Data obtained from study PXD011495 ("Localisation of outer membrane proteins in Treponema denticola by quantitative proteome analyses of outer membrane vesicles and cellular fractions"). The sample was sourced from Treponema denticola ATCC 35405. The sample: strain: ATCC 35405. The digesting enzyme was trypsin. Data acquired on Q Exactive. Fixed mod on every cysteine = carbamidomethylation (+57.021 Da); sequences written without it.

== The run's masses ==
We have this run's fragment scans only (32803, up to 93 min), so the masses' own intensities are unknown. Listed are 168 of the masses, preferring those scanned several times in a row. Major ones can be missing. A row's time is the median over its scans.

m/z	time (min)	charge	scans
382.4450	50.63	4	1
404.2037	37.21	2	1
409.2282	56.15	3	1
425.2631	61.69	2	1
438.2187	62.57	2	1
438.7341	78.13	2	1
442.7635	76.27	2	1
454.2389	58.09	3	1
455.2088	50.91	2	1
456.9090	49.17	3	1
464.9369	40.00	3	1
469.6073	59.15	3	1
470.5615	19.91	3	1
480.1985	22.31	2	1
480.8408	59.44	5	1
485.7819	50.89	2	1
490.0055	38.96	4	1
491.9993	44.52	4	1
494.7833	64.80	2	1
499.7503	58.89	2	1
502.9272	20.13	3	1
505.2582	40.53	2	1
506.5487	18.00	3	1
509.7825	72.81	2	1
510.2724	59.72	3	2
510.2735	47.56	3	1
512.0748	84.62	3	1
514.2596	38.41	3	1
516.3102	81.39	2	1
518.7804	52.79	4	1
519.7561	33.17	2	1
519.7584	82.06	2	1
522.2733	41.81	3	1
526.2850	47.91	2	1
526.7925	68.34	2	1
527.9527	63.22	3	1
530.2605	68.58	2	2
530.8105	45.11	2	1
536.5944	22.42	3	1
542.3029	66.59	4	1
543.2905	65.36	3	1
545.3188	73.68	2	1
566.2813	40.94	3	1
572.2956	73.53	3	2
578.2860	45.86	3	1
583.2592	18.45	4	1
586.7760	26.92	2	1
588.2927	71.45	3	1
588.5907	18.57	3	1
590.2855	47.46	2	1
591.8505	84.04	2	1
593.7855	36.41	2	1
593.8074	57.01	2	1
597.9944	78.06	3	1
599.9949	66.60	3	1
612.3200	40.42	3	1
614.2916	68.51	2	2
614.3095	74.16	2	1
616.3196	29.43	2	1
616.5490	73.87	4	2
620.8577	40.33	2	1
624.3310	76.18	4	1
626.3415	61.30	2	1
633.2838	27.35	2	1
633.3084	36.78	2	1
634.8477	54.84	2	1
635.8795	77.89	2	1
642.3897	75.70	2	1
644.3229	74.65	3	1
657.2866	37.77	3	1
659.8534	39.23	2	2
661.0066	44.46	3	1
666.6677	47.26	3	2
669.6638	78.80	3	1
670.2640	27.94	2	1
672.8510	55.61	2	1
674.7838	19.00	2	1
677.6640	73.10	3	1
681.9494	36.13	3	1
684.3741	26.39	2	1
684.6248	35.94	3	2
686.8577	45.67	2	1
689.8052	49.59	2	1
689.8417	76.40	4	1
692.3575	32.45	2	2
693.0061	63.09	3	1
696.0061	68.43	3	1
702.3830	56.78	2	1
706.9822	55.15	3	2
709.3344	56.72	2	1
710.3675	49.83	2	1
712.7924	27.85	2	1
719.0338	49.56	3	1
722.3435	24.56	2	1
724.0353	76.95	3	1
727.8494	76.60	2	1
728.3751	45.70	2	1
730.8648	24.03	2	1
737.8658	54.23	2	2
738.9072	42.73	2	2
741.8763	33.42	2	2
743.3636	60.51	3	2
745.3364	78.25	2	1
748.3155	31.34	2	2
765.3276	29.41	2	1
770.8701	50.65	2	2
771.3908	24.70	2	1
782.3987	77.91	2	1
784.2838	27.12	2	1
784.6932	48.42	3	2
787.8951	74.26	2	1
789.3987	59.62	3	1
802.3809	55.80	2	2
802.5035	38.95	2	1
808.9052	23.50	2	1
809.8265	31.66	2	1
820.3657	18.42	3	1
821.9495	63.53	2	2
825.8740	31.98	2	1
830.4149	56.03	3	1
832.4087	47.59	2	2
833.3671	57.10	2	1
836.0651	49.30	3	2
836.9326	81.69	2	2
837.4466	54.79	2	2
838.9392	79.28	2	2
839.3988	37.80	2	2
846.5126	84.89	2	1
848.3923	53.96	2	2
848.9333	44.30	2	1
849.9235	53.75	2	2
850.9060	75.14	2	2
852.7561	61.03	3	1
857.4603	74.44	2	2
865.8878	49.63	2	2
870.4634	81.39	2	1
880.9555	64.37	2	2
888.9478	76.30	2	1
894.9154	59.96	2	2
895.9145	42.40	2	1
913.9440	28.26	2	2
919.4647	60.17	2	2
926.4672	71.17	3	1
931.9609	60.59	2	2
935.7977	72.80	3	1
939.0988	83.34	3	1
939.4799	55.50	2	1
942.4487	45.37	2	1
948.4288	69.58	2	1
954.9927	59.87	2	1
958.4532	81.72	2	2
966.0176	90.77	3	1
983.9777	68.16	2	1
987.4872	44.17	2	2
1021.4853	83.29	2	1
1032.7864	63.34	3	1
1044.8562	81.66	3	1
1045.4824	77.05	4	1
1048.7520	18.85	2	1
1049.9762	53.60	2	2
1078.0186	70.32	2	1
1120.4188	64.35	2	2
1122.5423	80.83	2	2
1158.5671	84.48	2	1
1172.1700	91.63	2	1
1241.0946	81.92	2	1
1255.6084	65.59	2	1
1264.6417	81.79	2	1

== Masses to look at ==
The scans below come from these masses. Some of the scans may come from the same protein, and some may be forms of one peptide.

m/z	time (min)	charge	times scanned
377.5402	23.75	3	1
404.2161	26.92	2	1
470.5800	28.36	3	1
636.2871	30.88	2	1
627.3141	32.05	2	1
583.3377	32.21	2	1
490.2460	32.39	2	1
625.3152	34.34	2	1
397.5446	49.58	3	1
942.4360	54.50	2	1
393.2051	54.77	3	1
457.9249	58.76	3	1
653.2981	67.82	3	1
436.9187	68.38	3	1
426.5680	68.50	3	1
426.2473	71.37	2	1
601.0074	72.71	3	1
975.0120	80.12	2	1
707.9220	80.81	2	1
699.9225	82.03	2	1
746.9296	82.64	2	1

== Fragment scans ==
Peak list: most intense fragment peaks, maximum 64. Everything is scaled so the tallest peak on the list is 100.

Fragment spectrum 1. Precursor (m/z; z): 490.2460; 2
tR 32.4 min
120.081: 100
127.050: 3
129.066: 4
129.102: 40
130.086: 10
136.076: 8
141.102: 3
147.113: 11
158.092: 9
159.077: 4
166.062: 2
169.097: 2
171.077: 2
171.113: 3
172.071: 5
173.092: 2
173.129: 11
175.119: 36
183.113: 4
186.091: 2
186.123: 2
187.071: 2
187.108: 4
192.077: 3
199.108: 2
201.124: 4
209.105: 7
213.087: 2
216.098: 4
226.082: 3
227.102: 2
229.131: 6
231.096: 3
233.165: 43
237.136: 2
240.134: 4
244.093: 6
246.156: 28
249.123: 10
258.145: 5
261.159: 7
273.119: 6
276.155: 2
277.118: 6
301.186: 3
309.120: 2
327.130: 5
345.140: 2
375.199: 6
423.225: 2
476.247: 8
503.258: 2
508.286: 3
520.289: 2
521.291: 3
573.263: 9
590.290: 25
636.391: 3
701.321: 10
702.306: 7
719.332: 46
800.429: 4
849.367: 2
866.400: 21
Possible identities: {"LFENTEAR": "confident, 99%"}
From: DUF2225 domain-containing protein (TDE_2274, Q73KE4)
Peaks accounted for:
imm F: 120.081
y6: 719.332
a2: 233.165
y1: 175.119
y2: 246.156
y5: 590.290
y7: 866.400
y6-H2O: 701.321
int FE-CO: 249.123
y1-NH3: 158.092
y5-NH3: 573.263
y4: 476.247
b2: 261.159
y6-NH3: 702.306
int EN: 244.093
y3: 375.199
int FE: 277.118
y2-NH3: 229.131
int ENT-H2O: 327.130
int NT: 216.098
int TE: 231.096
int EN-H2O: 226.082
int TE-H2O: 213.087
y7-NH3: 849.367
int ENT: 345.140

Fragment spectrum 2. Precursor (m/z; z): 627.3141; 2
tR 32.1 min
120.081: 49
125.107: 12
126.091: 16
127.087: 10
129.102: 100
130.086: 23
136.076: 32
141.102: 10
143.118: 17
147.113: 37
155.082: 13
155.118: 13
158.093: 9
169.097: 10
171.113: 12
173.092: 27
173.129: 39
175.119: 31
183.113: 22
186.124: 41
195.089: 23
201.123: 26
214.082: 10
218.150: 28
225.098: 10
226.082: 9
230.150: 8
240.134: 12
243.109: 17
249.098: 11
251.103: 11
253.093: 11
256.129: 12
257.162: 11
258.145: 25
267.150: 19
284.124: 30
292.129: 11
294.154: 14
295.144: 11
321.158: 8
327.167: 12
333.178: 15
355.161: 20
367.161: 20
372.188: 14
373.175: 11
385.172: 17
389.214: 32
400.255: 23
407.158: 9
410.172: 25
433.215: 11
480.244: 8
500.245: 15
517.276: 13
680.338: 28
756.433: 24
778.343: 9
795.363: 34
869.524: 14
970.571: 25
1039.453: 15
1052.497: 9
Possible identities: {"LSSGIDYQNQK isolated at M+1": "probable, 90%"}
Peaks accounted for:
y1-H2O: 129.102
a2: 173.129
y1: 147.113
y6: 795.363
y3: 389.214
imm Y: 136.076
y5: 680.338
b2: 201.123
y2-NH3: 258.145
y1-NH3: 130.086
b2-H2O: 183.113
y4-NH3: 500.245
y3-NH3: 372.188
y4: 517.276
b4-H2O: 327.167
y2-H2O: 257.162
int SGID: 373.175
int DYQ: 407.158
y9: 1052.497
y6-NH3: 778.343

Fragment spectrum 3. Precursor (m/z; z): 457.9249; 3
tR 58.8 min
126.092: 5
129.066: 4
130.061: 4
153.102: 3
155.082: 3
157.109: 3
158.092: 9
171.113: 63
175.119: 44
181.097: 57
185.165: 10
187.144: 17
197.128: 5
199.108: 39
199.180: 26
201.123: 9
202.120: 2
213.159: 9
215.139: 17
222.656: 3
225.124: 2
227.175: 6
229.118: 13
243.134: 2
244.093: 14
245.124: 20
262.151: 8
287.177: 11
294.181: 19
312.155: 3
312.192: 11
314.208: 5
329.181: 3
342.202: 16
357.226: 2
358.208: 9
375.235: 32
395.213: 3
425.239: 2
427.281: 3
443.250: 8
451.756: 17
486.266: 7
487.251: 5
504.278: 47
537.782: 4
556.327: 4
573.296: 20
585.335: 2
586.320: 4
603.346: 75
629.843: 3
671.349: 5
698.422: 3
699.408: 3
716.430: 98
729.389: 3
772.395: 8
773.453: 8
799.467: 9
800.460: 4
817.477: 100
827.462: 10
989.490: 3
Possible identities: {"LIAGDLTDELRR": "confident, 99%"}
From: DUF2225 domain-containing protein (TDE_2274, Q73KE4)
Peaks accounted for:
y1: 175.119
a2: 199.180
y10(2+): 573.296
y7(2+): 451.756
y4(2+): 287.177
y1-NH3: 158.092
y7-NH3(2+): 443.250
y6-NH3: 772.395
b2: 227.175
y5-NH3: 671.349
y4-NH3: 556.327
y9(2+): 537.782
y6(2+): 395.213
y3-NH3: 427.281
y3(2+): 222.656
y11(2+): 629.843
y1-H2O: 157.109

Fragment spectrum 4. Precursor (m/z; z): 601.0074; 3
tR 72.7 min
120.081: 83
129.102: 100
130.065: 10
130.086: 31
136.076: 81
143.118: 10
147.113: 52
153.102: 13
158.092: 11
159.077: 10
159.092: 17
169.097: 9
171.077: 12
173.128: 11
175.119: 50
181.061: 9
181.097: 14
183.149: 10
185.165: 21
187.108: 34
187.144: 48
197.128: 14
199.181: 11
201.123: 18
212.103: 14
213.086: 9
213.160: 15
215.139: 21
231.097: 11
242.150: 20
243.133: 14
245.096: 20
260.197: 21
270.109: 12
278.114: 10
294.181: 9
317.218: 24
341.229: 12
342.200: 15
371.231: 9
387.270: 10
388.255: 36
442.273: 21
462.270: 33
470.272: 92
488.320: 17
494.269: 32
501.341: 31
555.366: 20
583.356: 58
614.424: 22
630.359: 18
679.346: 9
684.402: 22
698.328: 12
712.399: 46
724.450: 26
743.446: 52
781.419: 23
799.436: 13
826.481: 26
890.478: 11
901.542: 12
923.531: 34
Possible identities: {"RALELESTGTEIIAGLK": "confident, 99%"}
From: DUF2225 domain-containing protein (TDE_2274, Q73KE4)
Peaks accounted for:
y1-H2O: 129.102
b4: 470.272
b5: 583.356
y1: 147.113
b6: 712.399
y4: 388.255
y1-NH3: 130.086
y5: 501.341
y3: 317.218
b7-H2O: 781.419
a6: 684.402
y6: 614.424
y2: 260.197
int IAG: 242.150
b7: 799.436
b3: 341.229
y9: 901.542
y4-NH3: 371.231

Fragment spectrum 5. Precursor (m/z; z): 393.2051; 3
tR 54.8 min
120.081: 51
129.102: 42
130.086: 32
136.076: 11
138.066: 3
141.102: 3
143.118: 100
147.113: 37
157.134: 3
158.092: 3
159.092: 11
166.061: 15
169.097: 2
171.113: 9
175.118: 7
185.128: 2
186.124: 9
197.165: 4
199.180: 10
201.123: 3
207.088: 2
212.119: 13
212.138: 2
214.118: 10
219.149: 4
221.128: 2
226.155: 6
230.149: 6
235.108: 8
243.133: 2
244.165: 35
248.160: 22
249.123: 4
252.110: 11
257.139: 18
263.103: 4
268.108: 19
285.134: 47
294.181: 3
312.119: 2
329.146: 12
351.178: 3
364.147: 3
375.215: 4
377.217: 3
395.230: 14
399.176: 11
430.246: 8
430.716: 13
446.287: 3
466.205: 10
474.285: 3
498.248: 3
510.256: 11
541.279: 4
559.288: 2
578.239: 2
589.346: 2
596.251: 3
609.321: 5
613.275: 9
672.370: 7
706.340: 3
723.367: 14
Possible identities: {"GLFHNVDFTK": "confident, 99%"}
From: DUF2225 domain-containing protein (TDE_2274, Q73KE4)
Peaks accounted for:
a2: 143.118
imm F: 120.081
int FH: 285.134
y1-H2O: 129.102
y1: 147.113
y1-NH3: 130.086
y2: 248.160
int FH-CO: 257.139
y3: 395.230
y6: 723.367
y7(2+): 430.716
int NVD: 329.146
int HN: 252.110
y4: 510.256
int FHN: 399.176
int HNVD: 466.205
int NV: 214.118
int NV-CO: 186.124
b2: 171.113
int DF-CO: 235.108
y2-H2O: 230.149
y5: 609.321
int FT: 249.123
int DF: 263.103
int HNV: 351.178
y3-H2O: 377.217
y6-NH3: 706.340
int DFT: 364.147
int FHNV: 498.248
int FT-CO: 221.128

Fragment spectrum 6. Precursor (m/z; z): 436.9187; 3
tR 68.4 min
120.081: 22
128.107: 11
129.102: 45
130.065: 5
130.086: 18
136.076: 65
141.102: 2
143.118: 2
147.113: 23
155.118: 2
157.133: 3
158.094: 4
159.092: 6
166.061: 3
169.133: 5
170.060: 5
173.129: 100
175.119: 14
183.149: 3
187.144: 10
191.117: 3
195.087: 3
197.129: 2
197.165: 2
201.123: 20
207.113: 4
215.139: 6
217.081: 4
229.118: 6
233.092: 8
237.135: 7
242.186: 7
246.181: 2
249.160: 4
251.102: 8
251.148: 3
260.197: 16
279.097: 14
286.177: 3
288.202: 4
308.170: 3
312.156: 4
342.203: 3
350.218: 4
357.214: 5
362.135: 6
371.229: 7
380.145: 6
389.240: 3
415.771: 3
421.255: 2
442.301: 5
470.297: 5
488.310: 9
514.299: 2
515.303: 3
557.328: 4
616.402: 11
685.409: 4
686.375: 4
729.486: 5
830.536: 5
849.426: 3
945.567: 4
Possible identities: {"SLYDTLKVELK": "confident, 99%"}
From: DUF2225 domain-containing protein (TDE_2274, Q73KE4)
Peaks accounted for:
a2: 173.129
imm Y: 136.076
y1-H2O: 129.102
y1: 147.113
b2: 201.123
y1-NH3: 130.086
y2: 260.197
int YD: 279.097
y5: 616.402
int TL-CO: 187.144
y4: 488.310
int YD-CO: 251.102
y3-H2O: 371.229
y2-H2O: 242.186
int VE: 229.118
int YDT: 380.145
int YDT-H2O: 362.135
int TL: 215.139
y7: 830.536
int TLKV: 442.301
y4-H2O: 470.297
int KVE: 357.214
y6: 729.486
y8: 945.567
int DT: 217.081
y3: 389.240
y7(2+): 415.771
int VEL: 342.203
int TL-H2O: 197.129

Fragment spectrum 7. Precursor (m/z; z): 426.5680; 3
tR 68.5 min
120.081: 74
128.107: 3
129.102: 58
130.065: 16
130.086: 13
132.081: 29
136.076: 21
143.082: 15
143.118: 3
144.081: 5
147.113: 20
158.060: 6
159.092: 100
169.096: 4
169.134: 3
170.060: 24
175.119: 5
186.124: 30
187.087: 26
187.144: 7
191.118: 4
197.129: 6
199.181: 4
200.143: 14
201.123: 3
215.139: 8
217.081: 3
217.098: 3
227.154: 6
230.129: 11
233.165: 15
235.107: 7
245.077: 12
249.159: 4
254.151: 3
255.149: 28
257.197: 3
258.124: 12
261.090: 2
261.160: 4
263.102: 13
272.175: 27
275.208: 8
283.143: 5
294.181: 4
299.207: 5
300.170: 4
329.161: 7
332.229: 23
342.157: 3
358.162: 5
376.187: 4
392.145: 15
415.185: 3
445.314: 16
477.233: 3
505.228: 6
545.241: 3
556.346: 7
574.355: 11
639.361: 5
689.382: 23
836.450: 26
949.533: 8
Possible identities: {"AAWLFDELGKK": "confident, 99%"}
From: DUF2225 domain-containing protein (TDE_2274, Q73KE4)
Peaks accounted for:
imm W: 159.092
imm F: 120.081
y1-H2O: 129.102
int GK: 186.124
int WL-CO: 272.175
y7: 836.450
y6: 689.382
y3: 332.229
y1: 147.113
y4: 445.314
b2: 143.082
int FDE: 392.145
int LF-CO: 233.165
int FD: 263.102
y1-NH3: 130.086
int AW: 258.124
int DE: 245.077
int AW-CO: 230.129
y5: 574.355
y8: 949.533
y2: 275.208
y5-H2O: 556.346
int FD-CO: 235.107
b3: 329.161
int LFDE: 505.228
int LGK: 299.207
int DEL: 358.162
int LF: 261.160
int WL: 300.170
int LFD: 376.187
y2-H2O: 257.197
int DE-CO: 217.081
int DELG: 415.185

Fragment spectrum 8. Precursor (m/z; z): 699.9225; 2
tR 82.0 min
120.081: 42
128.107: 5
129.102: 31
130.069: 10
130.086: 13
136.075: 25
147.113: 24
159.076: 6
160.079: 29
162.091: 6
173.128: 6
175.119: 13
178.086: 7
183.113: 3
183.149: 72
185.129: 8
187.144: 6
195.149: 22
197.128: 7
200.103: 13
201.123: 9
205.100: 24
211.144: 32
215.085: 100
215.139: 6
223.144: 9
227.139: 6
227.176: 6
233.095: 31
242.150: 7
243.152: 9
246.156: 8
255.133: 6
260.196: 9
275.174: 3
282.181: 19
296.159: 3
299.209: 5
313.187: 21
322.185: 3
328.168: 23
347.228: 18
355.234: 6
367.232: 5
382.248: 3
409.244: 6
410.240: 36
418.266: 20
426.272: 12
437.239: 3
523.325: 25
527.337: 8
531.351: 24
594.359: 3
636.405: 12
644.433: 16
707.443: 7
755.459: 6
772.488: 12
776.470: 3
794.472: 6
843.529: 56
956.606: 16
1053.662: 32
Possible identities: {"MTLPIAQILASLK": "confident, 99%"}
From: Cytidylyltransferase domain protein (TDE_1917, Q73LE8)
Peaks accounted for:
b2-H2O: 215.085
int LP-CO: 183.149
y8: 843.529
int PIAQ: 410.240
y10: 1053.662
int LP: 211.144
y1-H2O: 129.102
b2: 233.095
int PIAQI: 523.325
y5: 531.351
a2: 205.100
y1: 147.113
b3-H2O: 328.168
int IAQ: 313.187
y4: 418.266
int PIA: 282.181
y3: 347.228
y6: 644.433
y9: 956.606
y1-NH3: 130.086
int AQ: 200.103
int PIAQIL: 636.405
int IAQI: 426.272
y7: 772.488
y2: 260.196
int SL: 201.123
y10(2+): 527.337
int IA: 185.129
int TL-H2O: 197.128
int QI: 242.150
int SL-CO: 173.128
int QIL: 355.234
int AS: 159.076
int TL: 215.139
int TL-CO: 187.144
int IL: 227.176
y7-NH3: 755.459
int SL-H2O: 183.113

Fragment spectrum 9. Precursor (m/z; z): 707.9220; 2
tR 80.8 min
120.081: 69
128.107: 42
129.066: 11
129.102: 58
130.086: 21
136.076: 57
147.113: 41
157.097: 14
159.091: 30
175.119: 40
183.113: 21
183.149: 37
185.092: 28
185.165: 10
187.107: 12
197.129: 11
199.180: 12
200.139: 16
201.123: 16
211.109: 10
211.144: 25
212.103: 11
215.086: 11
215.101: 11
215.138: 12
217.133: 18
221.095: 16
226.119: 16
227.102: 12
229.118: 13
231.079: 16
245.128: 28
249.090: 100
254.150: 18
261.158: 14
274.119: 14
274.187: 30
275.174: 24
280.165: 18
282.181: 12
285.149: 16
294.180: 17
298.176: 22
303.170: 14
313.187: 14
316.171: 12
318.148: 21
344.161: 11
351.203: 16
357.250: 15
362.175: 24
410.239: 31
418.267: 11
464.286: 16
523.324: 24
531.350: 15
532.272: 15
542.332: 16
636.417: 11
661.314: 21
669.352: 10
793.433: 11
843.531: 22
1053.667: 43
Compared with scan 8, the neutral mass is about 16.00 Da heavier. The peaks in common include scan 8's y1, y4, y5, y8 and y10. Shifted by that mass: that scan's b2 to 249.090.
Possible identities: {"M[Oxidation]TLPIAQILASLK": "confident, 99%"}
From: Cytidylyltransferase domain protein (TDE_1917, Q73LE8)
Peaks accounted for:
b2: 249.090
y1-H2O: 129.102
y10: 1053.667
y1: 147.113
int PIAQ: 410.239
b2-CH4SO: 185.092
int PIAQI: 523.324
b3: 362.175
b3-CH4SO: 298.176
y8: 843.531
y1-NH3: 130.086
b2-H2O: 231.079
a2: 221.095
y5: 531.350
int IAQ: 313.187
int PIA: 282.181
y4: 418.267
b3-H2O: 344.161

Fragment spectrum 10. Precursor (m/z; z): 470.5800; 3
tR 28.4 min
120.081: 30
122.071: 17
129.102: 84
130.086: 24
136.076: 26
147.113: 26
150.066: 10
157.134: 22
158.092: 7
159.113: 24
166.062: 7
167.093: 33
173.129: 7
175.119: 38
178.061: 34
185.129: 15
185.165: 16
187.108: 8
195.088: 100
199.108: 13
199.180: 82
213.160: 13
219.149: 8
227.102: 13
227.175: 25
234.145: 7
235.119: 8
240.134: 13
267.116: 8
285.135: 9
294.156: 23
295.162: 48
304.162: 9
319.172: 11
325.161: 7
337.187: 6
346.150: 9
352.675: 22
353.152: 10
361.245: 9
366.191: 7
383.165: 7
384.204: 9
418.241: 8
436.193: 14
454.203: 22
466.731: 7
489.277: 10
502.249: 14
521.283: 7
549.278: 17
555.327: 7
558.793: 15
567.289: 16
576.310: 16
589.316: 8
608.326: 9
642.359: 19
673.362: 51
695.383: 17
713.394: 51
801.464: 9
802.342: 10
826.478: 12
Possible identities: {"GHVIAIDDGGSGRR": "confident, 99%"}
From: Cytidylyltransferase domain protein (TDE_1917, Q73LE8)
Peaks accounted for:
b2: 195.088
y6(2+): 295.162
y1: 175.119
a2: 167.093
b3: 294.156
y7(2+): 352.675
y11(2+): 558.793
y10(2+): 502.249
y8-NH3: 802.342
y12(2+): 608.326
y6: 589.316
y9(2+): 466.731
y1-NH3: 158.092

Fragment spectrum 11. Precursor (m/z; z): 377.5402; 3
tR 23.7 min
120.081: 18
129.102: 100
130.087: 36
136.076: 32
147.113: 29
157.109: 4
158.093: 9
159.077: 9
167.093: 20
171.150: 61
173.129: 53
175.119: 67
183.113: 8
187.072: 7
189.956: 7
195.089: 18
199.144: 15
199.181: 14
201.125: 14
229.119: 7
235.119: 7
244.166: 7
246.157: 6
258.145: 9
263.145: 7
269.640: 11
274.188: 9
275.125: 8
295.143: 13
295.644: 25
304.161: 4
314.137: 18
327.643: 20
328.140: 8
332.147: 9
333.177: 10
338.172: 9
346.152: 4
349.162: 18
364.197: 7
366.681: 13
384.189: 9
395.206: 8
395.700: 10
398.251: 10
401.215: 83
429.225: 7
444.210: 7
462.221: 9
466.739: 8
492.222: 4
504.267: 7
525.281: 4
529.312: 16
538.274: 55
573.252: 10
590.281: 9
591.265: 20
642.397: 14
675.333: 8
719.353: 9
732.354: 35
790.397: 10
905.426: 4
Possible identities: {"VVSIGHHPER": "confident, 99%"}
From: Cytidylyltransferase domain protein (TDE_1917, Q73LE8)
Peaks accounted for:
y3: 401.215
y1: 175.119
a2: 171.150
y4: 538.274
y6: 732.354
b2: 199.144
y6(2+): 366.681
y4(2+): 269.640
y1-NH3: 158.093
y5(2+): 338.172
y3-NH3: 384.189
int GHH: 332.147
int SIG: 258.145
int SIGH: 395.206
y5: 675.333
y8(2+): 466.739
y1-H2O: 157.109
y2: 304.161

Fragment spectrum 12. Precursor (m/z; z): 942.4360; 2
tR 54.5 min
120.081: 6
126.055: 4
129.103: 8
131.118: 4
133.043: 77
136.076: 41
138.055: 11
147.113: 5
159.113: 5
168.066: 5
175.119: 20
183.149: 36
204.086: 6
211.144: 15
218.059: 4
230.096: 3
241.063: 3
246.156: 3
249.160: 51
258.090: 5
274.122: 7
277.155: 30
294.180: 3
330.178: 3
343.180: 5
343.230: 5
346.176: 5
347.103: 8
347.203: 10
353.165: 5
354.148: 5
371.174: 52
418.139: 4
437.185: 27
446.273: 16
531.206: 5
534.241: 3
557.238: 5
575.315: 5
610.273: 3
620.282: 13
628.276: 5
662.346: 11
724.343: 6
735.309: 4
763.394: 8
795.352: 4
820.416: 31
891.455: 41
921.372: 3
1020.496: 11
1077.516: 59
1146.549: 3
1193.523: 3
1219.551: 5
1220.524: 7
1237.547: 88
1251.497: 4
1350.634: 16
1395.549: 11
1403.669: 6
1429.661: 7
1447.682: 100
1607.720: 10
Possible identities: {"YLCPICGEAGTSEVTAR": "confident, 99%"}
From: Cytidylyltransferase domain protein (TDE_1917, Q73LE8)
Peaks accounted for:
y14: 1447.682
y12: 1237.547
imm C(cam): 133.043
y11: 1077.516
int LCP: 371.174
a2: 249.160
y9: 891.455
imm Y: 136.076
int PI-CO: 183.149
y8: 820.416
b2: 277.155
b3: 437.185
y1: 175.119
y13: 1350.634
y4: 446.273
int PI: 211.144
y10: 1020.496
y6: 662.346
y15: 1607.720
y3: 347.203
int CGE: 347.103
y7: 763.394
y14-H2O: 1429.661
int LC: 274.122
y12-NH3: 1220.524
y14(2+): 724.343
int CP: 258.090
int PICGEA: 628.276
int CPIC: 531.206
int PICGE: 557.238
y5: 575.315
int CG: 218.059
y15-H2O(2+): 795.352
int CGEA: 418.139
int CP-CO: 230.096
y2: 246.156
y3-NH3: 330.178
b4: 534.241
y12-H2O(2+): 610.273

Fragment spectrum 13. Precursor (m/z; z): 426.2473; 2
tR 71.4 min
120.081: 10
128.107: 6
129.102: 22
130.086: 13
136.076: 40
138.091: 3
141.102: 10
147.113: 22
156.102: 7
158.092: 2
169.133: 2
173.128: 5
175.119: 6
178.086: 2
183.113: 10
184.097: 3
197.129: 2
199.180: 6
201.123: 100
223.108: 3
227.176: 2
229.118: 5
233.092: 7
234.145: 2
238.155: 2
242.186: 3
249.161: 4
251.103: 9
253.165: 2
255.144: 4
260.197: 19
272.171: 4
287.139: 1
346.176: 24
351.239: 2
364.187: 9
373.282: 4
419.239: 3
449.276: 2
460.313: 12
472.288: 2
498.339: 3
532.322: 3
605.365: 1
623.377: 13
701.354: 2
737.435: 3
Possible identities: {"DLYSLIK": "probable, 85%"}
From: Cytidylyltransferase domain protein (TDE_1917, Q73LE8)
Peaks accounted for:
a2: 201.123
imm Y: 136.076
y1: 147.113
y1-H2O: 129.102
y2: 260.197
y5: 623.377
y1-NH3: 130.086
y4: 460.313
int YS: 251.103
a3: 364.187
int YS-H2O: 233.092
int LI-CO: 199.180
b2: 229.118
y3: 373.282
y2-H2O: 242.186
int YS-CO: 223.108
int LI: 227.176
y5-H2O: 605.365

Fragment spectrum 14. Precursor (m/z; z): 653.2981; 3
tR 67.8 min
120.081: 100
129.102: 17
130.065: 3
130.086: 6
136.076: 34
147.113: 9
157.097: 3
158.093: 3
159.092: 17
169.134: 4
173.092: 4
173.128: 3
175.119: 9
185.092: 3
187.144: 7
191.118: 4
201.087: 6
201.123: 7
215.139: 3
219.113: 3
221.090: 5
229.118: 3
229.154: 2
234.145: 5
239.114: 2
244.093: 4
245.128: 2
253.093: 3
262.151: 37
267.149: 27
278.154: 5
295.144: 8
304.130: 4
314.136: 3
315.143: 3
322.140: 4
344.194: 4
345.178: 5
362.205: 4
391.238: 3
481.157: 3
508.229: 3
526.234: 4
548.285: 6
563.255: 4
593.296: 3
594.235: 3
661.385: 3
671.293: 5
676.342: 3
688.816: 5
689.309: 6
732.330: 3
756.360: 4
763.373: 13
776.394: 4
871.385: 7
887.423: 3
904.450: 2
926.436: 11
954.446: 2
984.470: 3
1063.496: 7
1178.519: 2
Possible identities: {"FFAESPTDHYSIWDSR": "confident, 99%"}
From: Cytidylyltransferase domain protein (TDE_1917, Q73LE8)
Peaks accounted for:
imm F: 120.081
y2: 262.151
imm Y: 136.076
a2: 267.149
imm W: 159.092
y6: 763.373
y7: 926.436
y1: 175.119
b2: 295.144
y8: 1063.496
int SI: 201.123
int AE: 201.087
b12-H2O(2+): 689.309
y11(2+): 688.816
y4: 563.255
int AE-CO: 173.092
int FA-CO: 191.118
int SP-CO: 157.097
int SI-CO: 173.128
int ESP: 314.136
int FA: 219.113
y1-NH3: 158.093
int DH: 253.093
y12(2+): 732.330
int SP: 185.092
y5: 676.342
y9: 1178.519

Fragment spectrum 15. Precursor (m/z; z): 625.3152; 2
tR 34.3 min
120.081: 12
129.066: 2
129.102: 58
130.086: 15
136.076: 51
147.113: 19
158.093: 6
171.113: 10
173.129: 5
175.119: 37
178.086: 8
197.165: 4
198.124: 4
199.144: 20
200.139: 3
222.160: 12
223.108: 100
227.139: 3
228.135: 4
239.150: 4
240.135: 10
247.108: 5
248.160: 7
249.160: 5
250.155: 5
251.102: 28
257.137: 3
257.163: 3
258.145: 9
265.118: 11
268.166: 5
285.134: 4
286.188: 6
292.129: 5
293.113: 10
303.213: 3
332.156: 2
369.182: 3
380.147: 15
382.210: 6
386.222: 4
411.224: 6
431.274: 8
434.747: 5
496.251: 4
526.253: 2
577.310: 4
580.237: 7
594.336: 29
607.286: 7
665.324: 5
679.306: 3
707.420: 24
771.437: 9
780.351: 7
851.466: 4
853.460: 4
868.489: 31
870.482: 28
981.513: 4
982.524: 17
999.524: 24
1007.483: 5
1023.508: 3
Possible identities: {"SYEYIYQKR": "confident, 99%"}
From: Cytidylyltransferase domain protein (TDE_1917, Q73LE8)
Peaks accounted for:
a2: 223.108
imm Y: 136.076
y1: 175.119
y4: 594.336
b2: 251.102
y6: 870.482
y7: 999.524
y5: 707.420
b3: 380.147
int YE-CO: 265.118
int YE: 293.113
y3: 431.274
y2-NH3: 286.188
y1-NH3: 158.093
int YQ: 292.129
y4-NH3: 577.310
y7-H2O: 981.513
y6-NH3: 853.460
y2: 303.213
int QK: 257.163
Probable co-eluting peptide: KLNITVCSGEK, charge 2, m/z 624.83; its peaks: y1 147.113, y5 580.237, y6 679.306, y7 780.351, y9 1007.483

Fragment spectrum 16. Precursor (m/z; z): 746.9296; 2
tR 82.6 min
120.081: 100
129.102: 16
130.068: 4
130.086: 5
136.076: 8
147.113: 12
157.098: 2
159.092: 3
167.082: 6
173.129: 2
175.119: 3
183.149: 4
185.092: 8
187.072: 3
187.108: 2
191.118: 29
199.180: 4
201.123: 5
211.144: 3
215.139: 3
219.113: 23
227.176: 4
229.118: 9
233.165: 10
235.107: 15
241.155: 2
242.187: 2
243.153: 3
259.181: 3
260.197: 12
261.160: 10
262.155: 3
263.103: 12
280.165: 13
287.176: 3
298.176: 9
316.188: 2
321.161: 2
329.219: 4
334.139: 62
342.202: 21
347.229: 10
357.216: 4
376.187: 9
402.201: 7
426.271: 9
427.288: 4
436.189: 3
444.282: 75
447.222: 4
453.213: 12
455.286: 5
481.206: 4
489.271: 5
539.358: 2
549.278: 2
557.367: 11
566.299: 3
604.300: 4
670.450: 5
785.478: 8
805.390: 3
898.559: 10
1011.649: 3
Possible identities: {"FADFILDILPSLK isolated at M+1": "confident, 99%"}
From: Cytidylyltransferase domain protein (TDE_1917, Q73LE8)
Peaks accounted for:
imm F: 120.081
y4: 444.282
b3: 334.139
a2: 191.118
b2: 219.113
int ILD: 342.202
y1-H2O: 129.102
int DF-CO: 235.107
int LPS-H2O: 280.165
a4: 453.213
y1: 147.113
int DF: 263.103
y2: 260.197
y5: 557.367
int FI: 261.160
y3: 347.229
y8: 898.559
int FI-CO: 233.165
int DFI: 376.187
int LPS: 298.176
int LD: 229.118
y4-H2O: 426.271
y7: 785.478
int PS: 185.092
int PS-H2O: 167.082
int SL: 201.123
int ILDI: 455.286
y6: 670.450
y1-NH3: 130.086
int DFIL: 489.271
int ADFI: 447.222
int IL: 227.176
b4: 481.206
int IL-CO: 199.180
int LP-CO: 183.149
y3-H2O: 329.219
y9: 1011.649
int AD: 187.072
int LP: 211.144
y5-H2O: 539.358
y2-H2O: 242.187
int SL-CO: 173.129
int PS-CO: 157.098

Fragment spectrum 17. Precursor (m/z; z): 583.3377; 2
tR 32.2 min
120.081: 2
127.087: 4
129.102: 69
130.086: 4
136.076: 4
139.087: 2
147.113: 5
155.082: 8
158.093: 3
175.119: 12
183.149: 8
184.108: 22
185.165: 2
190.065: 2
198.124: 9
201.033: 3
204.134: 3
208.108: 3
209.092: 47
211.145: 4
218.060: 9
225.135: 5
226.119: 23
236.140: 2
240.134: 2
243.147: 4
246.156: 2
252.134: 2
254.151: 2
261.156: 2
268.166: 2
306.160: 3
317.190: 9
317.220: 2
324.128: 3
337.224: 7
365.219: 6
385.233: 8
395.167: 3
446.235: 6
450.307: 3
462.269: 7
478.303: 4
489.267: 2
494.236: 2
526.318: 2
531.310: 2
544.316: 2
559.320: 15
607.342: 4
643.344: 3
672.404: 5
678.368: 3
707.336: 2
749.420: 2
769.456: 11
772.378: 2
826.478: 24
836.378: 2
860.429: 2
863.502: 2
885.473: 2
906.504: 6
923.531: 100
Possible identities: {"NKPGPILEAAR": "confident, 99%"}
From: DUF2225 domain-containing protein (TDE_2274, Q73KE4)
Peaks accounted for:
y9: 923.531
y8: 826.478
b2-NH3: 226.119
y5: 559.320
y1: 175.119
y7: 769.456
y3: 317.190
int PG: 155.082
int PI-CO: 183.149
y7(2+): 385.233
y9(2+): 462.269
int PGPI: 365.219
y4: 446.235
y9-NH3: 906.504
y6: 672.404
b2-H2O: 225.135
int PGPILE: 607.342
b2: 243.147
int PI: 211.145
int PGPIL: 478.303
int PG-CO: 127.087
y1-NH3: 158.093
int PGP: 252.134
y10(2+): 526.318
int GPI: 268.166
y2: 246.156
Probable co-eluting peptide: GCIEAM[Oxidation]GDLGK, charge 2, m/z 583.76; its peaks: y1 147.113, y2 204.134, b2 218.060, y3 317.220, y5 489.267, y7 707.336, y8 836.378

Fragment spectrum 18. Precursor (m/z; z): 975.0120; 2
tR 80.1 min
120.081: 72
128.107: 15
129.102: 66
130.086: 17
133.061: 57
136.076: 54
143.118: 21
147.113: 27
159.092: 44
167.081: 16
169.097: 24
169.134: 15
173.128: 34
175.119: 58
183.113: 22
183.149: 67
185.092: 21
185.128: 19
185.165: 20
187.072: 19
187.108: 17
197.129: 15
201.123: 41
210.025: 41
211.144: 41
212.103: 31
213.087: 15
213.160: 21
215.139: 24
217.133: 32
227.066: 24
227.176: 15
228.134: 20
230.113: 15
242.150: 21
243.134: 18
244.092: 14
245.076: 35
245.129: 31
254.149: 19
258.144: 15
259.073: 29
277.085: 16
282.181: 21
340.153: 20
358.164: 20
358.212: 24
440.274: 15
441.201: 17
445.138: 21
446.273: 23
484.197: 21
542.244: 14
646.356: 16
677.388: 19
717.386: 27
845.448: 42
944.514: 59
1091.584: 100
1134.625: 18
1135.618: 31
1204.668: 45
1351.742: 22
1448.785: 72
Possible identities: {"VTADNPFLFVQAAEASIR": "confident, 99%"}
From: Cytidylyltransferase domain protein (TDE_1917, Q73LE8)
Peaks accounted for:
y10: 1091.584
y13: 1448.785
imm F: 120.081
y9: 944.514
y1: 175.119
y11: 1204.668
y8: 845.448
b2: 201.123
a2: 173.128
y7: 717.386
y3-NH3: 358.212
y4: 446.273
b2-H2O: 183.113
y12: 1351.742
b3-H2O: 254.149
y6: 646.356

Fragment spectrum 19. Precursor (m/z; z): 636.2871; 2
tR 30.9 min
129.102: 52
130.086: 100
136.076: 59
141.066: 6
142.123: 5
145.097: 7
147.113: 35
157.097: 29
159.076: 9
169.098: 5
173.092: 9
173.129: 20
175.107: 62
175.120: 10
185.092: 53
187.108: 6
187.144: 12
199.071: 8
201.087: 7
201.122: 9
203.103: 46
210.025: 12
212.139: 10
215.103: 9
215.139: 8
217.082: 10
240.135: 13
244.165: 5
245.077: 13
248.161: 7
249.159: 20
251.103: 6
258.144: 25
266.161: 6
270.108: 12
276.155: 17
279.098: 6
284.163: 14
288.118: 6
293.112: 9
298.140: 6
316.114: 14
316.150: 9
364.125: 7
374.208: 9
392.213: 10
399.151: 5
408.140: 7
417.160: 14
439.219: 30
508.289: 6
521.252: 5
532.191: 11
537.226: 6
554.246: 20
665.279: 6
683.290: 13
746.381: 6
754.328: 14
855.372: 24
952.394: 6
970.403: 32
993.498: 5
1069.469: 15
Possible identities: {"TTVDTAEDYEK": "confident, 99%"}
From: Cytidylyltransferase domain protein (TDE_1917, Q73LE8)
Peaks accounted for:
y1-NH3: 130.086
a2: 175.107
imm Y: 136.076
b2-H2O: 185.092
y1-H2O: 129.102
b2: 203.103
y1: 147.113
y8: 970.403
y3: 439.219
y2-H2O: 258.144
y7: 855.372
y4: 554.246
int TV-CO: 173.129
y2: 276.155
y9: 1069.469
int AED: 316.114
y6: 754.328
b3-H2O: 284.163
int DTAE: 417.160
y5: 683.290
int ED: 245.077
int DTA-H2O: 270.108
int DT: 217.082
int TV: 201.122
int VD: 215.103
int TA: 173.092
int YE: 293.112
int TVD: 316.150
int DT-H2O: 199.071
int TA-CO: 145.097
int AE: 201.087
int EDY: 408.140
y8-H2O: 952.394
int DY: 279.098
int TVD-H2O: 298.140
y5-H2O: 665.279
int DY-CO: 251.103
int DTA: 288.118
int VD-CO: 187.108
y4-NH3: 537.226

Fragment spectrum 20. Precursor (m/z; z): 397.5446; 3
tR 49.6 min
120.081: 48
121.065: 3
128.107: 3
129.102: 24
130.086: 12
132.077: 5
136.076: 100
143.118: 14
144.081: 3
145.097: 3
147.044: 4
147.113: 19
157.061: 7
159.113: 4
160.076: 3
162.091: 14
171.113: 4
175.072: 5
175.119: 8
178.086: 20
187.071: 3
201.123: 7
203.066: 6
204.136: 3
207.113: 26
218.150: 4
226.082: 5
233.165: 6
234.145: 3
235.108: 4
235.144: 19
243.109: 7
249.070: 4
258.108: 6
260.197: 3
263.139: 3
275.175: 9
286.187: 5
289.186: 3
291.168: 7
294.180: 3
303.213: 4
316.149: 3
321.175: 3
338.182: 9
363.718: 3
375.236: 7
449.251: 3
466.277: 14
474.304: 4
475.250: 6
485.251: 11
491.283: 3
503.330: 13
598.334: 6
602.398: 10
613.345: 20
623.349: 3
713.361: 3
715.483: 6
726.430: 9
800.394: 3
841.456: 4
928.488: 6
Possible identities: {"YVSDLFYRK": "confident, 99%"}
From: DUF2225 domain-containing protein (TDE_2274, Q73KE4)
Peaks accounted for:
imm Y: 136.076
imm F: 120.081
y1-H2O: 129.102
y4: 613.345
a2: 235.144
y1: 147.113
y3: 466.277
y1-NH3: 130.086
y5: 726.430
int SD: 203.066
y7: 928.488
int SD-CO: 175.072
y2-NH3: 286.187
y6: 841.456
y2: 303.213
y5(2+): 363.718
int SDL: 316.149
y3-NH3: 449.251
b2: 263.139

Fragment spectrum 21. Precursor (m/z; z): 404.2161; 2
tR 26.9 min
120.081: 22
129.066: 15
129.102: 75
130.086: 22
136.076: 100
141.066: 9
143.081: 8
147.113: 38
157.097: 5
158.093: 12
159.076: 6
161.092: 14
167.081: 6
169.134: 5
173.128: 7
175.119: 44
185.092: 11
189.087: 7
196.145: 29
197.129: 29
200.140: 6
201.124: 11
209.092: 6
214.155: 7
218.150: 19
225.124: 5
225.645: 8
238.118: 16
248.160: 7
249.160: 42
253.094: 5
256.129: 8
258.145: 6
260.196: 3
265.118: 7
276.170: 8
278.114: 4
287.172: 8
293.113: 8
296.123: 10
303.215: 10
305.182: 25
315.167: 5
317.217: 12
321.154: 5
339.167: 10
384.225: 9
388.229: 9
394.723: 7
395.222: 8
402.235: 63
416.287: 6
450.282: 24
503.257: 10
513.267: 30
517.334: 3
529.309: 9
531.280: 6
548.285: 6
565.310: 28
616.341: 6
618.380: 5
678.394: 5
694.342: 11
Possible identities: {"LYEPSAK": "confident, 99%"}
From: DUF2225 domain-containing protein (TDE_2274, Q73KE4)
Peaks accounted for:
imm Y: 136.076
y1-H2O: 129.102
y4: 402.235
a2: 249.160
y1: 147.113
y5-H2O: 513.267
y3: 305.182
y1-NH3: 130.086
y2: 218.150
int PSA-H2O: 238.118
y2-NH3: 201.124
y6: 694.342
int PS: 185.092
int SA-H2O: 141.066
y4-H2O: 384.225
y3-H2O: 287.172
int PSA: 256.129
int YE: 293.113
int YE-CO: 265.118
y2-H2O: 200.140
int SA: 159.076
y5: 531.280
int PS-H2O: 167.081
int PS-CO: 157.097

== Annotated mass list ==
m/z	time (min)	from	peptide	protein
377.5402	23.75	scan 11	VVSIGHHPER	Cytidylyltransferase domain protein (Q73LE8)
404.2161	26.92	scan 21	LYEPSAK	DUF2225 domain-containing protein (Q73KE4)
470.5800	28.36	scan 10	GHVIAIDDGGSGRR	Cytidylyltransferase domain protein (Q73LE8)
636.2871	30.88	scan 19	TTVDTAEDYEK	Cytidylyltransferase domain protein (Q73LE8)
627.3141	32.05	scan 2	LSSGIDYQNQK isolated at M+1	-
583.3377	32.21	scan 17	NKPGPILEAAR	DUF2225 domain-containing protein (Q73KE4)
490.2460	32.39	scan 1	LFENTEAR	DUF2225 domain-containing protein (Q73KE4)
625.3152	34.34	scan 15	SYEYIYQKR	Cytidylyltransferase domain protein (Q73LE8)
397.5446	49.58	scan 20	YVSDLFYRK	DUF2225 domain-containing protein (Q73KE4)
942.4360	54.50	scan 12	YLCPICGEAGTSEVTAR	Cytidylyltransferase domain protein (Q73LE8)
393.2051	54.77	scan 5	GLFHNVDFTK	DUF2225 domain-containing protein (Q73KE4)
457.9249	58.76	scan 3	LIAGDLTDELRR	DUF2225 domain-containing protein (Q73KE4)
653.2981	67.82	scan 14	FFAESPTDHYSIWDSR	Cytidylyltransferase domain protein (Q73LE8)
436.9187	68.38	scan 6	SLYDTLKVELK	DUF2225 domain-containing protein (Q73KE4)
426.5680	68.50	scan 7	AAWLFDELGKK	DUF2225 domain-containing protein (Q73KE4)
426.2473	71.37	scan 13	DLYSLIK	Cytidylyltransferase domain protein (Q73LE8)
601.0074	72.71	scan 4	RALELESTGTEIIAGLK	DUF2225 domain-containing protein (Q73KE4)
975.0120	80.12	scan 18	VTADNPFLFVQAAEASIR	Cytidylyltransferase domain protein (Q73LE8)
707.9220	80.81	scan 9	M[Oxidation]TLPIAQILASLK	Cytidylyltransferase domain protein (Q73LE8)
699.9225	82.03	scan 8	MTLPIAQILASLK	Cytidylyltransferase domain protein (Q73LE8)
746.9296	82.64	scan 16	FADFILDILPSLK isolated at M+1	Cytidylyltransferase domain protein (Q73LE8)

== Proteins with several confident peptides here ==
- Scans 1, 3, 4, 5, 6, 7, 17, 20 and 21: 9 peptides of DUF2225 domain-containing protein (TDE_2274, Q73KE4). These scans cover residues 44-62, 99-106, 112-121, 159-169, 177-185, 192-208 and 266-287 of its 291 residues.
- Scans 8, 9, 10, 11, 12, 13, 14, 15, 16, 18 and 19: 10 peptides of Cytidylyltransferase domain protein (TDE_1917, Q73LE8). These scans cover residues 107-124, 199-209, 328-354, 419-431, 543-549, 557-573, 711-719, 788-803 and 819-828 of its 876 residues.